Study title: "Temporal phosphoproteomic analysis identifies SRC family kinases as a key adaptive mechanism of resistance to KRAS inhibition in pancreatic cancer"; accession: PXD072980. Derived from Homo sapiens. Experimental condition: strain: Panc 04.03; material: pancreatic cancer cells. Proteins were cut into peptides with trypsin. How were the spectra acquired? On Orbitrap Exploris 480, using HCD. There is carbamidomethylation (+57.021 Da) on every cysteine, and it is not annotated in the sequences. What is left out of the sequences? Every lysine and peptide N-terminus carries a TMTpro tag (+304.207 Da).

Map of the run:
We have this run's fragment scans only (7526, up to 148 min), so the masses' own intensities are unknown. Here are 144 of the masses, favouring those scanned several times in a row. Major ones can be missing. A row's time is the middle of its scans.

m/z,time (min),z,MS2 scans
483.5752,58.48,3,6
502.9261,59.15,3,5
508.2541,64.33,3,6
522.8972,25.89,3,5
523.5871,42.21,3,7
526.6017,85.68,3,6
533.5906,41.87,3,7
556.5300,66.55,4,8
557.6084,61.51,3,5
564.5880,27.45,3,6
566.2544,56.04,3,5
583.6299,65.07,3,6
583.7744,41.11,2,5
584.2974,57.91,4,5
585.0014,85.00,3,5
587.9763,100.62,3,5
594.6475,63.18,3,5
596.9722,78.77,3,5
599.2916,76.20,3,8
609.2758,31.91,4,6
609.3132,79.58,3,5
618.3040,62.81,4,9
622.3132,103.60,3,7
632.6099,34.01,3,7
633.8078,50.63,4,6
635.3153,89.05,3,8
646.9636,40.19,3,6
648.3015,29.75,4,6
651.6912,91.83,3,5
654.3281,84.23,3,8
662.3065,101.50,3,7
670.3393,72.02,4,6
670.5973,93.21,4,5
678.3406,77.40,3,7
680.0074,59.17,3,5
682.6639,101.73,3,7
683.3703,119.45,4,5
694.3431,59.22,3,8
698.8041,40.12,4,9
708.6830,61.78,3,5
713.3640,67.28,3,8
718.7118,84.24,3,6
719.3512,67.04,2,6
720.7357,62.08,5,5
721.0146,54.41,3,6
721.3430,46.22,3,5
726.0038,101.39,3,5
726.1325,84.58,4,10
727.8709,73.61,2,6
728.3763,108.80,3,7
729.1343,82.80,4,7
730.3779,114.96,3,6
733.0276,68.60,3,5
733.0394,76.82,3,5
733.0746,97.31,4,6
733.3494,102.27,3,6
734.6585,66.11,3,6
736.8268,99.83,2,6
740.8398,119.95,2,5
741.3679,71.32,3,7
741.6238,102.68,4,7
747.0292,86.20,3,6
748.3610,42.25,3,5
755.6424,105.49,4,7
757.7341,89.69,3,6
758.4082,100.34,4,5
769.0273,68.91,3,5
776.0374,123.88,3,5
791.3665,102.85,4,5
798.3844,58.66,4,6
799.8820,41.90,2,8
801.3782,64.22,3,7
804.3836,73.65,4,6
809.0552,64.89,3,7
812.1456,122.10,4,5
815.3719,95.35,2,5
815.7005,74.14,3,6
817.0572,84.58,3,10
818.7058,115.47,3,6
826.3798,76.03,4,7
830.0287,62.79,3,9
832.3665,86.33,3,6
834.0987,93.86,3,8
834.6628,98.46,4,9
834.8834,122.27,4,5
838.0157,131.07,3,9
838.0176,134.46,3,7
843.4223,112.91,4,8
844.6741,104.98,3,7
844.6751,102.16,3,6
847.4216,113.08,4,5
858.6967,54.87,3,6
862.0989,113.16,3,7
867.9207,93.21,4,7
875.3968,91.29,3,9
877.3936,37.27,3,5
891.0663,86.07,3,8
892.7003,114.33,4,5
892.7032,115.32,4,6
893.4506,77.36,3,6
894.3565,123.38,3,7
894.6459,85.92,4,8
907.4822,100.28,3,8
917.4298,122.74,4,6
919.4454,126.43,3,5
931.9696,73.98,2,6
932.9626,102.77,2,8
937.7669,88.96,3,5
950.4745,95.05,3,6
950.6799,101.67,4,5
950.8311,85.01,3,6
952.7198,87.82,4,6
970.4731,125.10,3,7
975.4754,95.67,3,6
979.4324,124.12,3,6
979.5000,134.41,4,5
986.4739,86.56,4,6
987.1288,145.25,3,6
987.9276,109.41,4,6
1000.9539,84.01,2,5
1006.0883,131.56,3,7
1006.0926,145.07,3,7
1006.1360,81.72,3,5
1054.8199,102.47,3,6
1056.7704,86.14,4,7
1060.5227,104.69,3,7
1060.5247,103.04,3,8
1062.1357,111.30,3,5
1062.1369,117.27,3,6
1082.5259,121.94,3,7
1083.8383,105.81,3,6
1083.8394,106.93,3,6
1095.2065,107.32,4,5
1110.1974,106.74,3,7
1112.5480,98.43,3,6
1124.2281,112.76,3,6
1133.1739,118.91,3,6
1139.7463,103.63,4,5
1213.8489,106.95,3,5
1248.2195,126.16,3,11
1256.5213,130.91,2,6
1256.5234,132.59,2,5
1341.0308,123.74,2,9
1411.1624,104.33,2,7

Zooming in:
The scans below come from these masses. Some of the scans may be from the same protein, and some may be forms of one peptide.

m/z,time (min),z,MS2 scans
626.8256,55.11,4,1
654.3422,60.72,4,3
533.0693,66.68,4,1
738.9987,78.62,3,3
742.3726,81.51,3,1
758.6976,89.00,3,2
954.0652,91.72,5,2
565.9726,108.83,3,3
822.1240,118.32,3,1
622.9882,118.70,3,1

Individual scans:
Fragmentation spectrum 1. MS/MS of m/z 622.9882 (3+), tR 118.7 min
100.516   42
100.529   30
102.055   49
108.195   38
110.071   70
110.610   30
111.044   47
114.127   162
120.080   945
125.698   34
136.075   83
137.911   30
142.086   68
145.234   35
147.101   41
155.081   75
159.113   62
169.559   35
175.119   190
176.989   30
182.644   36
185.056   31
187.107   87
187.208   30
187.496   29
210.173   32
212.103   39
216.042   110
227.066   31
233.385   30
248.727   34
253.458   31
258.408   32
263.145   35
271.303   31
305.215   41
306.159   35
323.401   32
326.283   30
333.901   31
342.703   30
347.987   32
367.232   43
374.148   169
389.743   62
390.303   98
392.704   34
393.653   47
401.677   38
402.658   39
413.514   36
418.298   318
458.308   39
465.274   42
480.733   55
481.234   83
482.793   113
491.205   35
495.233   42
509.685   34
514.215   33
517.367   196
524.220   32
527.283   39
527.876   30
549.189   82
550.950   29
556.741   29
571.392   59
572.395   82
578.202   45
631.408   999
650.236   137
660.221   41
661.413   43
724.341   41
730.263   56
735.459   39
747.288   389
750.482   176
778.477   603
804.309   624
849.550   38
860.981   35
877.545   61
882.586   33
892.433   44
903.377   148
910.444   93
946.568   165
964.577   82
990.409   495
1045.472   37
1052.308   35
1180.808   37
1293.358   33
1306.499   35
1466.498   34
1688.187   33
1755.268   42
Marked peaks: {"120.080": "imm F", "136.075": "imm Y", "155.081": "GP internal", "159.113": "VS-CO internal", "175.119": "y1", "187.107": "VS internal", "216.042": "imm Y(ph)", "305.215": "cleaved tag", "306.159": "y2", "374.148": "y5^2", "390.303": "a1", "393.653": "y6-H2O^2", "402.658": "y6^2", "418.298": "b1", "517.367": "b2", "549.189": "y3", "631.408": "b3", "650.236": "y4", "730.263": "y5-NH3", "747.288": "y5", "750.482": "a4", "778.477": "b4", "804.309": "y6", "849.550": "a5", "877.545": "b5", "903.377": "y7", "946.568": "b6-H2O", "964.577": "b6", "990.409": "y8"}
Candidate sequences: {"IVNFVSVGPTY[Phospho]MR": 0.99}
Protein: Interleukin-4 receptor subunit alpha (IL4R, P24394)

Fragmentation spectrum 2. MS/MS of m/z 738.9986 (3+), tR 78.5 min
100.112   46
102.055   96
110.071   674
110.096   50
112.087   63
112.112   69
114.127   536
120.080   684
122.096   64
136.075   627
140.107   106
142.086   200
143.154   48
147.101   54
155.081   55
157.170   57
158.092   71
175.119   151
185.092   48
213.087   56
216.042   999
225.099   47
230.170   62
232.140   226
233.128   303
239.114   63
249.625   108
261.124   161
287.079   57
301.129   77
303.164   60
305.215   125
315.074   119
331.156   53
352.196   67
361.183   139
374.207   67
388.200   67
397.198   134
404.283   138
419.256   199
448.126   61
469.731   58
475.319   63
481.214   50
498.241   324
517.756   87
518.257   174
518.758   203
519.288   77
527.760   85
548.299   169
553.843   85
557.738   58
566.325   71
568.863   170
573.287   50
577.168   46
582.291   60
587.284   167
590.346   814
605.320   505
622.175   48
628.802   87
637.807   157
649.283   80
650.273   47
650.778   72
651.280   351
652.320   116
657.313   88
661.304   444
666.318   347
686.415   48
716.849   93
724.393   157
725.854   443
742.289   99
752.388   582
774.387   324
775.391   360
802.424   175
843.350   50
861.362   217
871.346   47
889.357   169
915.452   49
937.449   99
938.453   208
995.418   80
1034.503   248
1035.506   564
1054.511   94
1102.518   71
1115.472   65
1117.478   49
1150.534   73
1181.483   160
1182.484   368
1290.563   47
Marked peaks: {"102.055": "imm E", "110.071": "imm H", "112.087": "imm R-NH3", "120.080": "imm F", "136.075": "imm Y", "158.092": "y1-NH3", "175.119": "y1", "216.042": "imm Y(ph)", "232.140": "y2", "249.625": "y4^2", "305.215": "cleaved tag", "331.156": "y5^2", "361.183": "y3", "374.207": "PYL internal", "419.256": "b1", "448.126": "GFY[Phospho] internal", "481.214": "y4-NH3", "498.241": "y4", "517.756": "y8^2", "548.299": "b2", "577.168": "EGFY[Phospho] internal", "605.320": "b3", "661.304": "y5", "724.393": "a4", "752.388": "b4", "774.387": "y6", "937.449": "y7", "995.418": "b5", "1034.503": "y8", "1181.483": "b7"}
Candidate sequences: {"NEGFY[Phospho]ADPYLYHEGR": 0.99}
Protein: Sickle tail protein homolog (KIAA1217, Q5T5P2)

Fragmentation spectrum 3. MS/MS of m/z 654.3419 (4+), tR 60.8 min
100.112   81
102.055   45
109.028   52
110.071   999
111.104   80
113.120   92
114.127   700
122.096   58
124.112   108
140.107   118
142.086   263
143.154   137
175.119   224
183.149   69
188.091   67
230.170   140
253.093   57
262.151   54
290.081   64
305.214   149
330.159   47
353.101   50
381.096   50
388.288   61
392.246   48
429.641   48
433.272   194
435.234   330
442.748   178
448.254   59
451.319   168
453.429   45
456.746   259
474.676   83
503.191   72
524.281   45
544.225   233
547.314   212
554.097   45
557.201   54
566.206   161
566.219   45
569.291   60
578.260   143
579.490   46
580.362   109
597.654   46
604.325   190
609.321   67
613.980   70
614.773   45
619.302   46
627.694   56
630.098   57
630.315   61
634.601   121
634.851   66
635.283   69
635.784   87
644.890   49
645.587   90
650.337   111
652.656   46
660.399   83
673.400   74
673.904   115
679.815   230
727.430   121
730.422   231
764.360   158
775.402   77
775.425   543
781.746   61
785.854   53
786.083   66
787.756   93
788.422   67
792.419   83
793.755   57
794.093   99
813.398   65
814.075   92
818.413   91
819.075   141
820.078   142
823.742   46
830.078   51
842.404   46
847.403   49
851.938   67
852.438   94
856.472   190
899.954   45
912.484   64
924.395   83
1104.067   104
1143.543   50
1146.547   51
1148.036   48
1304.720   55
Marked peaks: {"102.055": "imm E", "110.071": "imm H", "305.214": "cleaved tag", "433.272": "b1", "451.319": "y1", "456.746": "b5^2", "547.314": "b2", "578.260": "b6^2", "580.362": "y2", "613.980": "y9^3", "635.283": "b7^2", "635.784": "b7^2 M+1", "644.890": "y5^2", "660.399": "b3", "673.400": "y6^2", "673.904": "y6^2 M+1", "727.430": "y3", "730.422": "y7^2", "775.425": "b4", "847.403": "Y[Phospho]NGK internal", "851.938": "y8^2", "852.438": "y8^2 M+1", "856.472": "y4", "912.484": "b5"}
Candidate sequences: {"QNLDHY[Phospho]NGKEFEK": 0.99}
Protein: Sickle tail protein homolog (KIAA1217, Q5T5P2)

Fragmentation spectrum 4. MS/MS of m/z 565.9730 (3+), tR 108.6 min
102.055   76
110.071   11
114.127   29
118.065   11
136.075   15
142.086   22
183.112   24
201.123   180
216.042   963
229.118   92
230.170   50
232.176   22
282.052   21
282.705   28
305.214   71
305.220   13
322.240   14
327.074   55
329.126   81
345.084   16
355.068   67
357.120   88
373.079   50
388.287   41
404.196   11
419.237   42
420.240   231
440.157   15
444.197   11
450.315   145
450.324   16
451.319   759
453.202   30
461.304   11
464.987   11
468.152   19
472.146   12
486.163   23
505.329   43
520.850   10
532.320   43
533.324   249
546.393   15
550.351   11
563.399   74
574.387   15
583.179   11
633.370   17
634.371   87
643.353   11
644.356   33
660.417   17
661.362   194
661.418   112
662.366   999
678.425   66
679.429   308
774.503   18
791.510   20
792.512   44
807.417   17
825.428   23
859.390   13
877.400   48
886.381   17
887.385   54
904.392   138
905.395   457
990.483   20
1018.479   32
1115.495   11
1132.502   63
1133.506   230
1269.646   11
Marked peaks: {"136.075": "imm Y", "216.042": "imm Y(ph)", "282.705": "y2^2", "305.214": "cleaved tag", "451.319": "y1", "546.393": "y2-H2O", "661.418": "y3-H2O", "679.429": "y3", "774.503": "y4-H2O", "792.512": "y4", "886.381": "b4-H2O", "904.392": "b4", "1132.502": "b6"}
Candidate sequences: {"Y[Phospho]PCVLDLK": 0.99}
Protein: Inositol hexakisphosphate kinase 1 (IP6K1, Q92551)

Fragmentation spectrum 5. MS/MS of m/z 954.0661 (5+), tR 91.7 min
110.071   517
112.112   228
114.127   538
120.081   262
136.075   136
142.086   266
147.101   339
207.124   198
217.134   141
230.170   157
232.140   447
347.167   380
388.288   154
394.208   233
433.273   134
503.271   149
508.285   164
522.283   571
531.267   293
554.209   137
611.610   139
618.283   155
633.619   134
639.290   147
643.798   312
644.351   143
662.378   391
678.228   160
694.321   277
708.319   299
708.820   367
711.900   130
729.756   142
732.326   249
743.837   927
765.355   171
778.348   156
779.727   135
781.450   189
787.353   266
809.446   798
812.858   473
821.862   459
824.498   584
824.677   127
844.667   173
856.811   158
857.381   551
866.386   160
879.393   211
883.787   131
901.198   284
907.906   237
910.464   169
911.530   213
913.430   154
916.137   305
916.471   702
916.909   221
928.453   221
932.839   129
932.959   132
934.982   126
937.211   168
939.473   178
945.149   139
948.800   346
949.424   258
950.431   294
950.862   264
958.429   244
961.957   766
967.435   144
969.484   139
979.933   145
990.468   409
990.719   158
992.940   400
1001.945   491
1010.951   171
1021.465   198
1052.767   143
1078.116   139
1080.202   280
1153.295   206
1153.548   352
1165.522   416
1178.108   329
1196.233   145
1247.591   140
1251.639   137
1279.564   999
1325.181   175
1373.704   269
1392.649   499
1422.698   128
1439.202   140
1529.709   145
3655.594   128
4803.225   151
Marked peaks: {"110.071": "imm H", "120.081": "imm F", "136.075": "imm Y", "232.140": "y2", "347.167": "y3", "394.208": "PPAQ internal", "433.273": "b1", "522.283": "b6^2", "531.267": "PPAQH internal", "618.283": "y6", "643.798": "b7^2", "644.351": "PPAQHL internal", "662.378": "b3", "678.228": "PHY[Phospho]EA internal", "708.319": "b8^2", "708.820": "b8^2 M+1", "732.326": "y7", "743.837": "b9^2", "765.355": "y15^2", "778.348": "b10-H2O^2", "781.450": "a4", "787.353": "b10^2", "809.446": "b4", "821.862": "b11-H2O^2", "824.498": "PFFK internal", "857.381": "b12-H2O^2", "866.386": "b12^2", "879.393": "y8", "883.787": "y22^3", "907.906": "b13-H2O^2", "913.430": "y18^2", "916.137": "y23^3", "916.471": "y23^3 M+1", "916.909": "b13^2", "945.149": "y24^3", "948.800": "b19^3", "950.431": "y9", "958.429": "b14-H2O^2", "961.957": "y19^2", "967.435": "b14^2", "1001.945": "b15-H2O^2", "1010.951": "b15^2", "1021.465": "y10", "1165.522": "y12", "1178.108": "y20^2", "1251.639": "y21^2", "1279.564": "y13", "1325.181": "y22^2", "1373.704": "y23^2", "1392.649": "y14", "1422.698": "b19^2", "1529.709": "y15"}
Candidate sequences: {"QQTFPHY[Phospho]EASSATTSPFFKPPAQHLNGSAAFNGVDDGR": 0.99}
Protein: Protein numb homolog (NUMB, P49757)

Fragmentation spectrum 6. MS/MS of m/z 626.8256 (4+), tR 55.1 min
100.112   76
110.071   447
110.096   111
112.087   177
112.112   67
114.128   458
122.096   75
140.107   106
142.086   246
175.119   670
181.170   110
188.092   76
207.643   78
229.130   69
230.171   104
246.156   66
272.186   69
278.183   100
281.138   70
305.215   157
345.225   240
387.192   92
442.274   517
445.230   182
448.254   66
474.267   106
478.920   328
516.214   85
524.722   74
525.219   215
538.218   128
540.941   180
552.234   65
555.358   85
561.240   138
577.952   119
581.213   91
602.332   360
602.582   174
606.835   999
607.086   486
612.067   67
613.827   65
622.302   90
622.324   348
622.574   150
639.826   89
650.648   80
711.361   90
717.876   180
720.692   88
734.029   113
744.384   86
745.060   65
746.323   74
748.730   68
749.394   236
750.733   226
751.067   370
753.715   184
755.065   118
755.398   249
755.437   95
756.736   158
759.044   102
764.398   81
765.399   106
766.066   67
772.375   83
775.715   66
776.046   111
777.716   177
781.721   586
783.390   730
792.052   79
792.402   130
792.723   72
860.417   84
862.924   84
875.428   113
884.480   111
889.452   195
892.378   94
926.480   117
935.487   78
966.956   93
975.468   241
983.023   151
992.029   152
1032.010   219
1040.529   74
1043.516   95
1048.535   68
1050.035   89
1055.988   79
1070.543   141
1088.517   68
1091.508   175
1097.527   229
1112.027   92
Marked peaks: {"110.071": "imm H", "112.087": "imm R-NH3", "175.119": "y1", "229.130": "y2-NH3", "246.156": "y2", "278.183": "b2^2", "305.215": "cleaved tag", "345.225": "y3", "442.274": "b1", "474.267": "y4", "478.920": "y8^3", "540.941": "y10^3", "555.358": "b2", "602.332": "parent-H3PO4^4", "602.582": "parent-H3PO4^4 M+1", "613.827": "b8^2", "622.324": "parent-H2O^4", "622.574": "parent-NH3^4", "639.826": "y7^2", "650.648": "y13^3", "717.876": "y8^2", "720.692": "b12^3", "753.715": "b13^3", "755.437": "b4", "875.428": "y11^2", "884.480": "b5", "966.956": "y13-NH3^2", "975.468": "y13^2", "1032.010": "y14^2", "1070.543": "b7"}
Candidate sequences: {"HIAEEADRKY[Phospho]EEVAR": 0.99}
Protein: Tropomyosin alpha-3 chain (TPM3, P06753) (or a close relative)

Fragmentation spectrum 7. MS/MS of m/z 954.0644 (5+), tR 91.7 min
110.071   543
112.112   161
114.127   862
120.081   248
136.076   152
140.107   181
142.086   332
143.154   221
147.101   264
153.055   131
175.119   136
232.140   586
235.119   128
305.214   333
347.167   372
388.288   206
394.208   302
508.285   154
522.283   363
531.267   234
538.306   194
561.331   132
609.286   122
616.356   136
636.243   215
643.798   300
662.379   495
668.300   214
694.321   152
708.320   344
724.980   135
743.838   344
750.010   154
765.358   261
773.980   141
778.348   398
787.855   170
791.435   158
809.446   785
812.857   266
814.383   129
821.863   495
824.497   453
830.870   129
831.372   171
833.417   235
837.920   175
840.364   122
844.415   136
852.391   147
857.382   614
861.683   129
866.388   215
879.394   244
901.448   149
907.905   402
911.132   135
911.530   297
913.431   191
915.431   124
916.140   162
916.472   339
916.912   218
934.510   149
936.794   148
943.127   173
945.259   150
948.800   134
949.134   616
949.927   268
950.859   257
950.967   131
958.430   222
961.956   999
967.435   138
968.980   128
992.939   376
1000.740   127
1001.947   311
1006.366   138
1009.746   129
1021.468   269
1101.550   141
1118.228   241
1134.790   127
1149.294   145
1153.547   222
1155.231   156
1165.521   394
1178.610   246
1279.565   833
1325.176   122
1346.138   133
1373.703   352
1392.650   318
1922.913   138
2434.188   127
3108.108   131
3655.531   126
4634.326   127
The same precursor as scan 5 and at about the same time. Shared peaks include scan 5's y13, y14, y15^2, y18^2, y19^2, y22^2, y23^2 and y23^3.
Marked peaks: {"110.071": "imm H", "120.081": "imm F", "136.076": "imm Y", "175.119": "y1", "232.140": "y2", "235.119": "PH internal", "305.214": "cleaved tag", "347.167": "y3", "394.208": "PPAQ internal", "522.283": "b6^2", "531.267": "PPAQH internal", "561.331": "b2", "609.286": "y18^3", "643.798": "b7^2", "662.379": "b3", "708.320": "b8^2", "743.838": "b9^2", "765.358": "y15^2", "778.348": "b10-H2O^2", "791.435": "b4-H2O", "809.446": "b4", "821.863": "b11-H2O^2", "824.497": "PFFK internal", "830.870": "b11^2", "831.372": "b11^2 M+1", "857.382": "b12-H2O^2", "866.388": "b12^2", "879.394": "y8", "907.905": "b13-H2O^2", "913.431": "y18^2", "916.140": "y23^3", "916.472": "y23^3 M+1", "916.912": "b13^2", "948.800": "b19^3", "958.430": "b14-H2O^2", "961.956": "y19^2", "967.435": "b14^2", "1001.947": "b15-H2O^2", "1021.468": "y10", "1165.521": "y12", "1279.565": "y13", "1325.176": "y22^2", "1373.703": "y23^2", "1392.650": "y14", "1922.913": "y19"}
Candidate sequences: {"QQTFPHY[Phospho]EASSATTSPFFKPPAQHLNGSAAFNGVDDGR": 0.99}
Protein: Protein numb homolog (NUMB, P49757)

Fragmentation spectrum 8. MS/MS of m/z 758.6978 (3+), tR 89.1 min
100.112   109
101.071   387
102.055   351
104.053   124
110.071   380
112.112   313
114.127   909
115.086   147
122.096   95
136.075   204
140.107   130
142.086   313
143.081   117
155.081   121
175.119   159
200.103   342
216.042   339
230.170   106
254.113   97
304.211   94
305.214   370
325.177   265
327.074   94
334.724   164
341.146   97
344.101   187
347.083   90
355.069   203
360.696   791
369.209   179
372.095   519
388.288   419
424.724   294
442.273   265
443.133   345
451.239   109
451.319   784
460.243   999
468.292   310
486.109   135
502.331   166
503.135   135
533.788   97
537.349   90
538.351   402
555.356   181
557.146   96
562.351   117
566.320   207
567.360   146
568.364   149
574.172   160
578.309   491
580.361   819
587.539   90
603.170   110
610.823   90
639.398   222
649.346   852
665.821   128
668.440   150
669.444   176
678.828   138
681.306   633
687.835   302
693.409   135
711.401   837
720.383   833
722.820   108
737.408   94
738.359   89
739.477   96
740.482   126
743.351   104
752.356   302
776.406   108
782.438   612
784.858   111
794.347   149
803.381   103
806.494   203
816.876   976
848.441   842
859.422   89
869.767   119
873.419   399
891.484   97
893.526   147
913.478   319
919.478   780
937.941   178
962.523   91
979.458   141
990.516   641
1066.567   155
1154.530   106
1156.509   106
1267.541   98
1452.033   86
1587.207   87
Marked peaks: {"101.071": "imm Q", "102.055": "imm E", "104.053": "imm M", "136.075": "imm Y", "216.042": "imm Y(ph)", "305.214": "cleaved tag", "443.133": "AQY[Phospho] internal", "451.319": "y1", "503.135": "QY[Phospho]M internal", "562.351": "y2-H2O", "574.172": "AQY[Phospho]M internal", "578.309": "b3", "580.361": "y2", "649.346": "b4", "711.401": "y3", "720.383": "b5", "782.438": "y4", "848.441": "b6", "891.484": "a7", "913.478": "y5", "919.478": "b7", "962.523": "a8", "990.516": "b8", "1156.509": "y6", "1267.541": "y7-NH3"}
Candidate sequences: {"GTDAAQAAQY[Phospho]MAMEK": 0.99}
Protein: Sickle tail protein homolog (KIAA1217, Q5T5P2)

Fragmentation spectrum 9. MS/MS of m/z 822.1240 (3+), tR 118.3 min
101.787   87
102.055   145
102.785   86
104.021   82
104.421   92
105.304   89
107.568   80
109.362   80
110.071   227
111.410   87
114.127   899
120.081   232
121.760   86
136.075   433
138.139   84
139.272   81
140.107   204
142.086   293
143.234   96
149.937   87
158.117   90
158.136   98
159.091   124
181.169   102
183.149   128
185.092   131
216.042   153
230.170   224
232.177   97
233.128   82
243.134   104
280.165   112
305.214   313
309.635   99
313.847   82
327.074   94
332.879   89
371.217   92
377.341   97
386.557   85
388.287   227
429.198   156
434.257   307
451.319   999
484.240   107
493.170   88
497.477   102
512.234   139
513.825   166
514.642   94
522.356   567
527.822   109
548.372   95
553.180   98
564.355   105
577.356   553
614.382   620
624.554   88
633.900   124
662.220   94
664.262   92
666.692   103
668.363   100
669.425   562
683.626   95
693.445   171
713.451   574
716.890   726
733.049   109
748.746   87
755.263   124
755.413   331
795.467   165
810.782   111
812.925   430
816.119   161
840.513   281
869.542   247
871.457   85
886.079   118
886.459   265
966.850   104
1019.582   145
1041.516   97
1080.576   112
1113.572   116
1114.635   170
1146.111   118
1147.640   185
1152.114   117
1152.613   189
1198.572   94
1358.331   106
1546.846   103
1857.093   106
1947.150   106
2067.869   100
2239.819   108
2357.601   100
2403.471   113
Marked peaks: {"102.055": "imm E", "120.081": "imm F", "136.075": "imm Y", "216.042": "imm Y(ph)", "305.214": "cleaved tag", "434.257": "b1", "451.319": "y1", "527.822": "b4^2", "577.356": "b5^2", "633.900": "b6^2", "693.445": "y3", "755.413": "b7^2", "812.925": "b8^2", "816.119": "parent-H2O^3", "840.513": "y4", "886.459": "b9^2", "1198.572": "y6"}
Candidate sequences: {"ETSKVIY[Phospho]DFIEK": 0.99}
Protein: Actin nucleation-promoting factor WASL (WASL, O00401)

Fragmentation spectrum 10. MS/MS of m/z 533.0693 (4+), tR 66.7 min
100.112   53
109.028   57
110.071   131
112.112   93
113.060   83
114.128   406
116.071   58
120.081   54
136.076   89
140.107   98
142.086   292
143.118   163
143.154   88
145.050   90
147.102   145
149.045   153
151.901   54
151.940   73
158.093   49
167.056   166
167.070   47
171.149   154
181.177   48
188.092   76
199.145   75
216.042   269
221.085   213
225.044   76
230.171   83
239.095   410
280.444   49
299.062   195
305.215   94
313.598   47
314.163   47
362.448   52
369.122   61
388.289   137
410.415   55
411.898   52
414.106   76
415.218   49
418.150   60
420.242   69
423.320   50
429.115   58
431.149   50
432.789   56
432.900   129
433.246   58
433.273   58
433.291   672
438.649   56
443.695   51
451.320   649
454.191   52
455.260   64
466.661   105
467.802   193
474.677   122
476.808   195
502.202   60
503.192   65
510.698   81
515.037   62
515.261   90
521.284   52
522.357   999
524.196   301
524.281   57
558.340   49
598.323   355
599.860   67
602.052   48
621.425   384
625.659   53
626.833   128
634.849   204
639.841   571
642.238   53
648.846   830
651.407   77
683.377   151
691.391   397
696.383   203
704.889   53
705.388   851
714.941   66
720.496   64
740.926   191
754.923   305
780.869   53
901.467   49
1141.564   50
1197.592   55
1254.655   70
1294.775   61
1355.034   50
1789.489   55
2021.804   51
Marked peaks: {"136.076": "imm Y", "171.149": "VV-CO internal", "199.145": "VV internal", "216.042": "imm Y(ph)", "305.215": "cleaved tag", "433.273": "b1", "433.291": "b2^2", "451.320": "y1", "467.802": "b3-H2O^2", "476.808": "b3^2", "522.357": "y2", "598.323": "b4^2", "621.425": "y3", "639.841": "b5-H2O^2", "648.846": "b5^2", "696.383": "b6-H2O^2", "705.388": "b6^2", "720.496": "y4", "754.923": "b7^2"}
Candidate sequences: {"QKSY[Phospho]TLVVAK": 0.98}
Protein: Band 4.1-like protein 2 (EPB41L2, O43491)

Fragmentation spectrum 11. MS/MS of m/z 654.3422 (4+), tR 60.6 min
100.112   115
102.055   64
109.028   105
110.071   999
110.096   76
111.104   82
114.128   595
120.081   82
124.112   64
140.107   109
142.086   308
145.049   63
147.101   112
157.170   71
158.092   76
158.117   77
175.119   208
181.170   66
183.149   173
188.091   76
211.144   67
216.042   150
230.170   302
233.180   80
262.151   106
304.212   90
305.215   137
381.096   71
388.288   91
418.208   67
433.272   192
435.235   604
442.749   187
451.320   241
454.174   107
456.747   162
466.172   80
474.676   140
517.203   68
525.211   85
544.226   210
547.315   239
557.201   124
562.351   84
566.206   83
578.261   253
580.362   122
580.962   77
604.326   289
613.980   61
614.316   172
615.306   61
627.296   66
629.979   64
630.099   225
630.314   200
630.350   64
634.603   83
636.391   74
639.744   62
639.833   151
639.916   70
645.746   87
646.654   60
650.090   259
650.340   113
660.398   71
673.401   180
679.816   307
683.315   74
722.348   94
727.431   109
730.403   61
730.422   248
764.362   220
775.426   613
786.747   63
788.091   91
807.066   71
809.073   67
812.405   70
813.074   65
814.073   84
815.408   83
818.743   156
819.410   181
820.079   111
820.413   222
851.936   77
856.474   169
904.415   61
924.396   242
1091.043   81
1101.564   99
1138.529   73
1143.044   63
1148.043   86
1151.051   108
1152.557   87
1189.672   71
Same precursor as scan 3 and at about the same time. Shared peaks include that scan's y1, y2, y3, y4, y6^2, y7^2, y8^2 and y9^3.
Marked peaks: {"102.055": "imm E", "110.071": "imm H", "120.081": "imm F", "216.042": "imm Y(ph)", "305.215": "cleaved tag", "433.272": "b1", "451.320": "y1", "456.747": "b5^2", "547.315": "b2", "562.351": "y2-H2O", "578.261": "b6^2", "580.362": "y2", "613.980": "y9^3", "629.979": "b10^3", "650.090": "parent-NH3^4", "650.340": "parent-NH3^4 M+1", "660.398": "b3", "673.401": "y6^2", "727.431": "y3", "730.422": "y7^2", "775.426": "b4", "851.936": "y8^2", "856.474": "y4"}
Candidate sequences: {"QNLDHY[Phospho]NGKEFEK": 0.99}
Protein: Sickle tail protein homolog (KIAA1217, Q5T5P2)

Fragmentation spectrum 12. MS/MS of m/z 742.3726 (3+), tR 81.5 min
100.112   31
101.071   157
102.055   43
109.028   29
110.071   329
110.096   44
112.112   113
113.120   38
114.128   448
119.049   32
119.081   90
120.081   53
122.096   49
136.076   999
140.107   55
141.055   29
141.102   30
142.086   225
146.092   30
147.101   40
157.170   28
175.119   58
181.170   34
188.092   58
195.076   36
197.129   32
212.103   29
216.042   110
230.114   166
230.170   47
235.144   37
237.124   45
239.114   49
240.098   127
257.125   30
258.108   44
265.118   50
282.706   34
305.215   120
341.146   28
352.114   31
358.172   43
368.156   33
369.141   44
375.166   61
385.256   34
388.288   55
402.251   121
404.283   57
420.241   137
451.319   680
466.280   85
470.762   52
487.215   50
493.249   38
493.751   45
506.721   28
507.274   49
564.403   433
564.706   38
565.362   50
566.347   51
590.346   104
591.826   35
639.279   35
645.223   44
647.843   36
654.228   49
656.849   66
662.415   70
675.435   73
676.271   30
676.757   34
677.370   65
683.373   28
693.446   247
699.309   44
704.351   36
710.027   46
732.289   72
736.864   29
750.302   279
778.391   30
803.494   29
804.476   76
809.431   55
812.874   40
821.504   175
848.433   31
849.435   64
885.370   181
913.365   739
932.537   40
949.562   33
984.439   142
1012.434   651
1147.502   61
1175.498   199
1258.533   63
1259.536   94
Marked peaks: {"101.071": "imm Q", "102.055": "imm E", "136.076": "imm Y", "212.103": "TQ-H2O internal", "216.042": "imm Y(ph)", "230.114": "TQ internal", "237.124": "YT-CO internal", "240.098": "QE-H2O internal", "257.125": "QQ internal", "258.108": "QE internal", "265.118": "YT internal", "282.706": "y2^2", "305.215": "cleaved tag", "358.172": "TQQ internal", "402.251": "y4-H2O^2", "420.241": "b1", "451.319": "y1", "466.280": "y5-H2O^2", "487.215": "TQQE internal", "507.274": "b2", "564.403": "y2", "675.435": "y3-H2O", "693.446": "y3", "732.289": "b3-H2O", "750.302": "b3", "803.494": "y4-H2O", "804.476": "y4-NH3", "821.504": "y4", "885.370": "a4", "913.365": "b4", "932.537": "y5-NH3", "949.562": "y5", "984.439": "a5", "1012.434": "b5", "1147.502": "a6", "1175.498": "b6", "1258.533": "b7-H2O", "1259.536": "b7-H2O M+1"}
Candidate sequences: {"DSY[Phospho]YVYTQQELK": 0.99}
Protein: Dedicator of cytokinesis protein 5 (DOCK5, Q9H7D0)

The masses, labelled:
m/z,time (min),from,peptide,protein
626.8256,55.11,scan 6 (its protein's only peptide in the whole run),HIAEEADRKY[Phospho]EEVAR,TPM3 (or a close relative) (rests on one peptide)
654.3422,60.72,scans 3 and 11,QNLDHY[Phospho]NGKEFEK,KIAA1217
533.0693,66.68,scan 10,QKSY[Phospho]TLVVAK,EPB41L2
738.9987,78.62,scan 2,NEGFY[Phospho]ADPYLYHEGR,KIAA1217
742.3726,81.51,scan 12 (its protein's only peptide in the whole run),DSY[Phospho]YVYTQQELK,DOCK5 (rests on one peptide)
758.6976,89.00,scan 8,GTDAAQAAQY[Phospho]MAMEK,KIAA1217
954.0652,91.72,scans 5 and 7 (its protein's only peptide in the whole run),QQTFPHY[Phospho]EASSATTSPFFKPPAQHLNGSAAFNGVDDGR,NUMB (rests on one peptide)
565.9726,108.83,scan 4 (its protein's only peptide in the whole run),Y[Phospho]PCVLDLK,IP6K1 (rests on one peptide)
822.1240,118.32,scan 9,ETSKVIY[Phospho]DFIEK,WASL
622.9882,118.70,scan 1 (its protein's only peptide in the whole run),IVNFVSVGPTY[Phospho]MR,IL4R (rests on one peptide)

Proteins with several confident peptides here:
- Scans 2, 3, 8 and 11: 3 peptides of Sickle tail protein homolog (KIAA1217, Q5T5P2). These scans cover residues 389-403, 828-842 and 977-989 of its 1943 residues.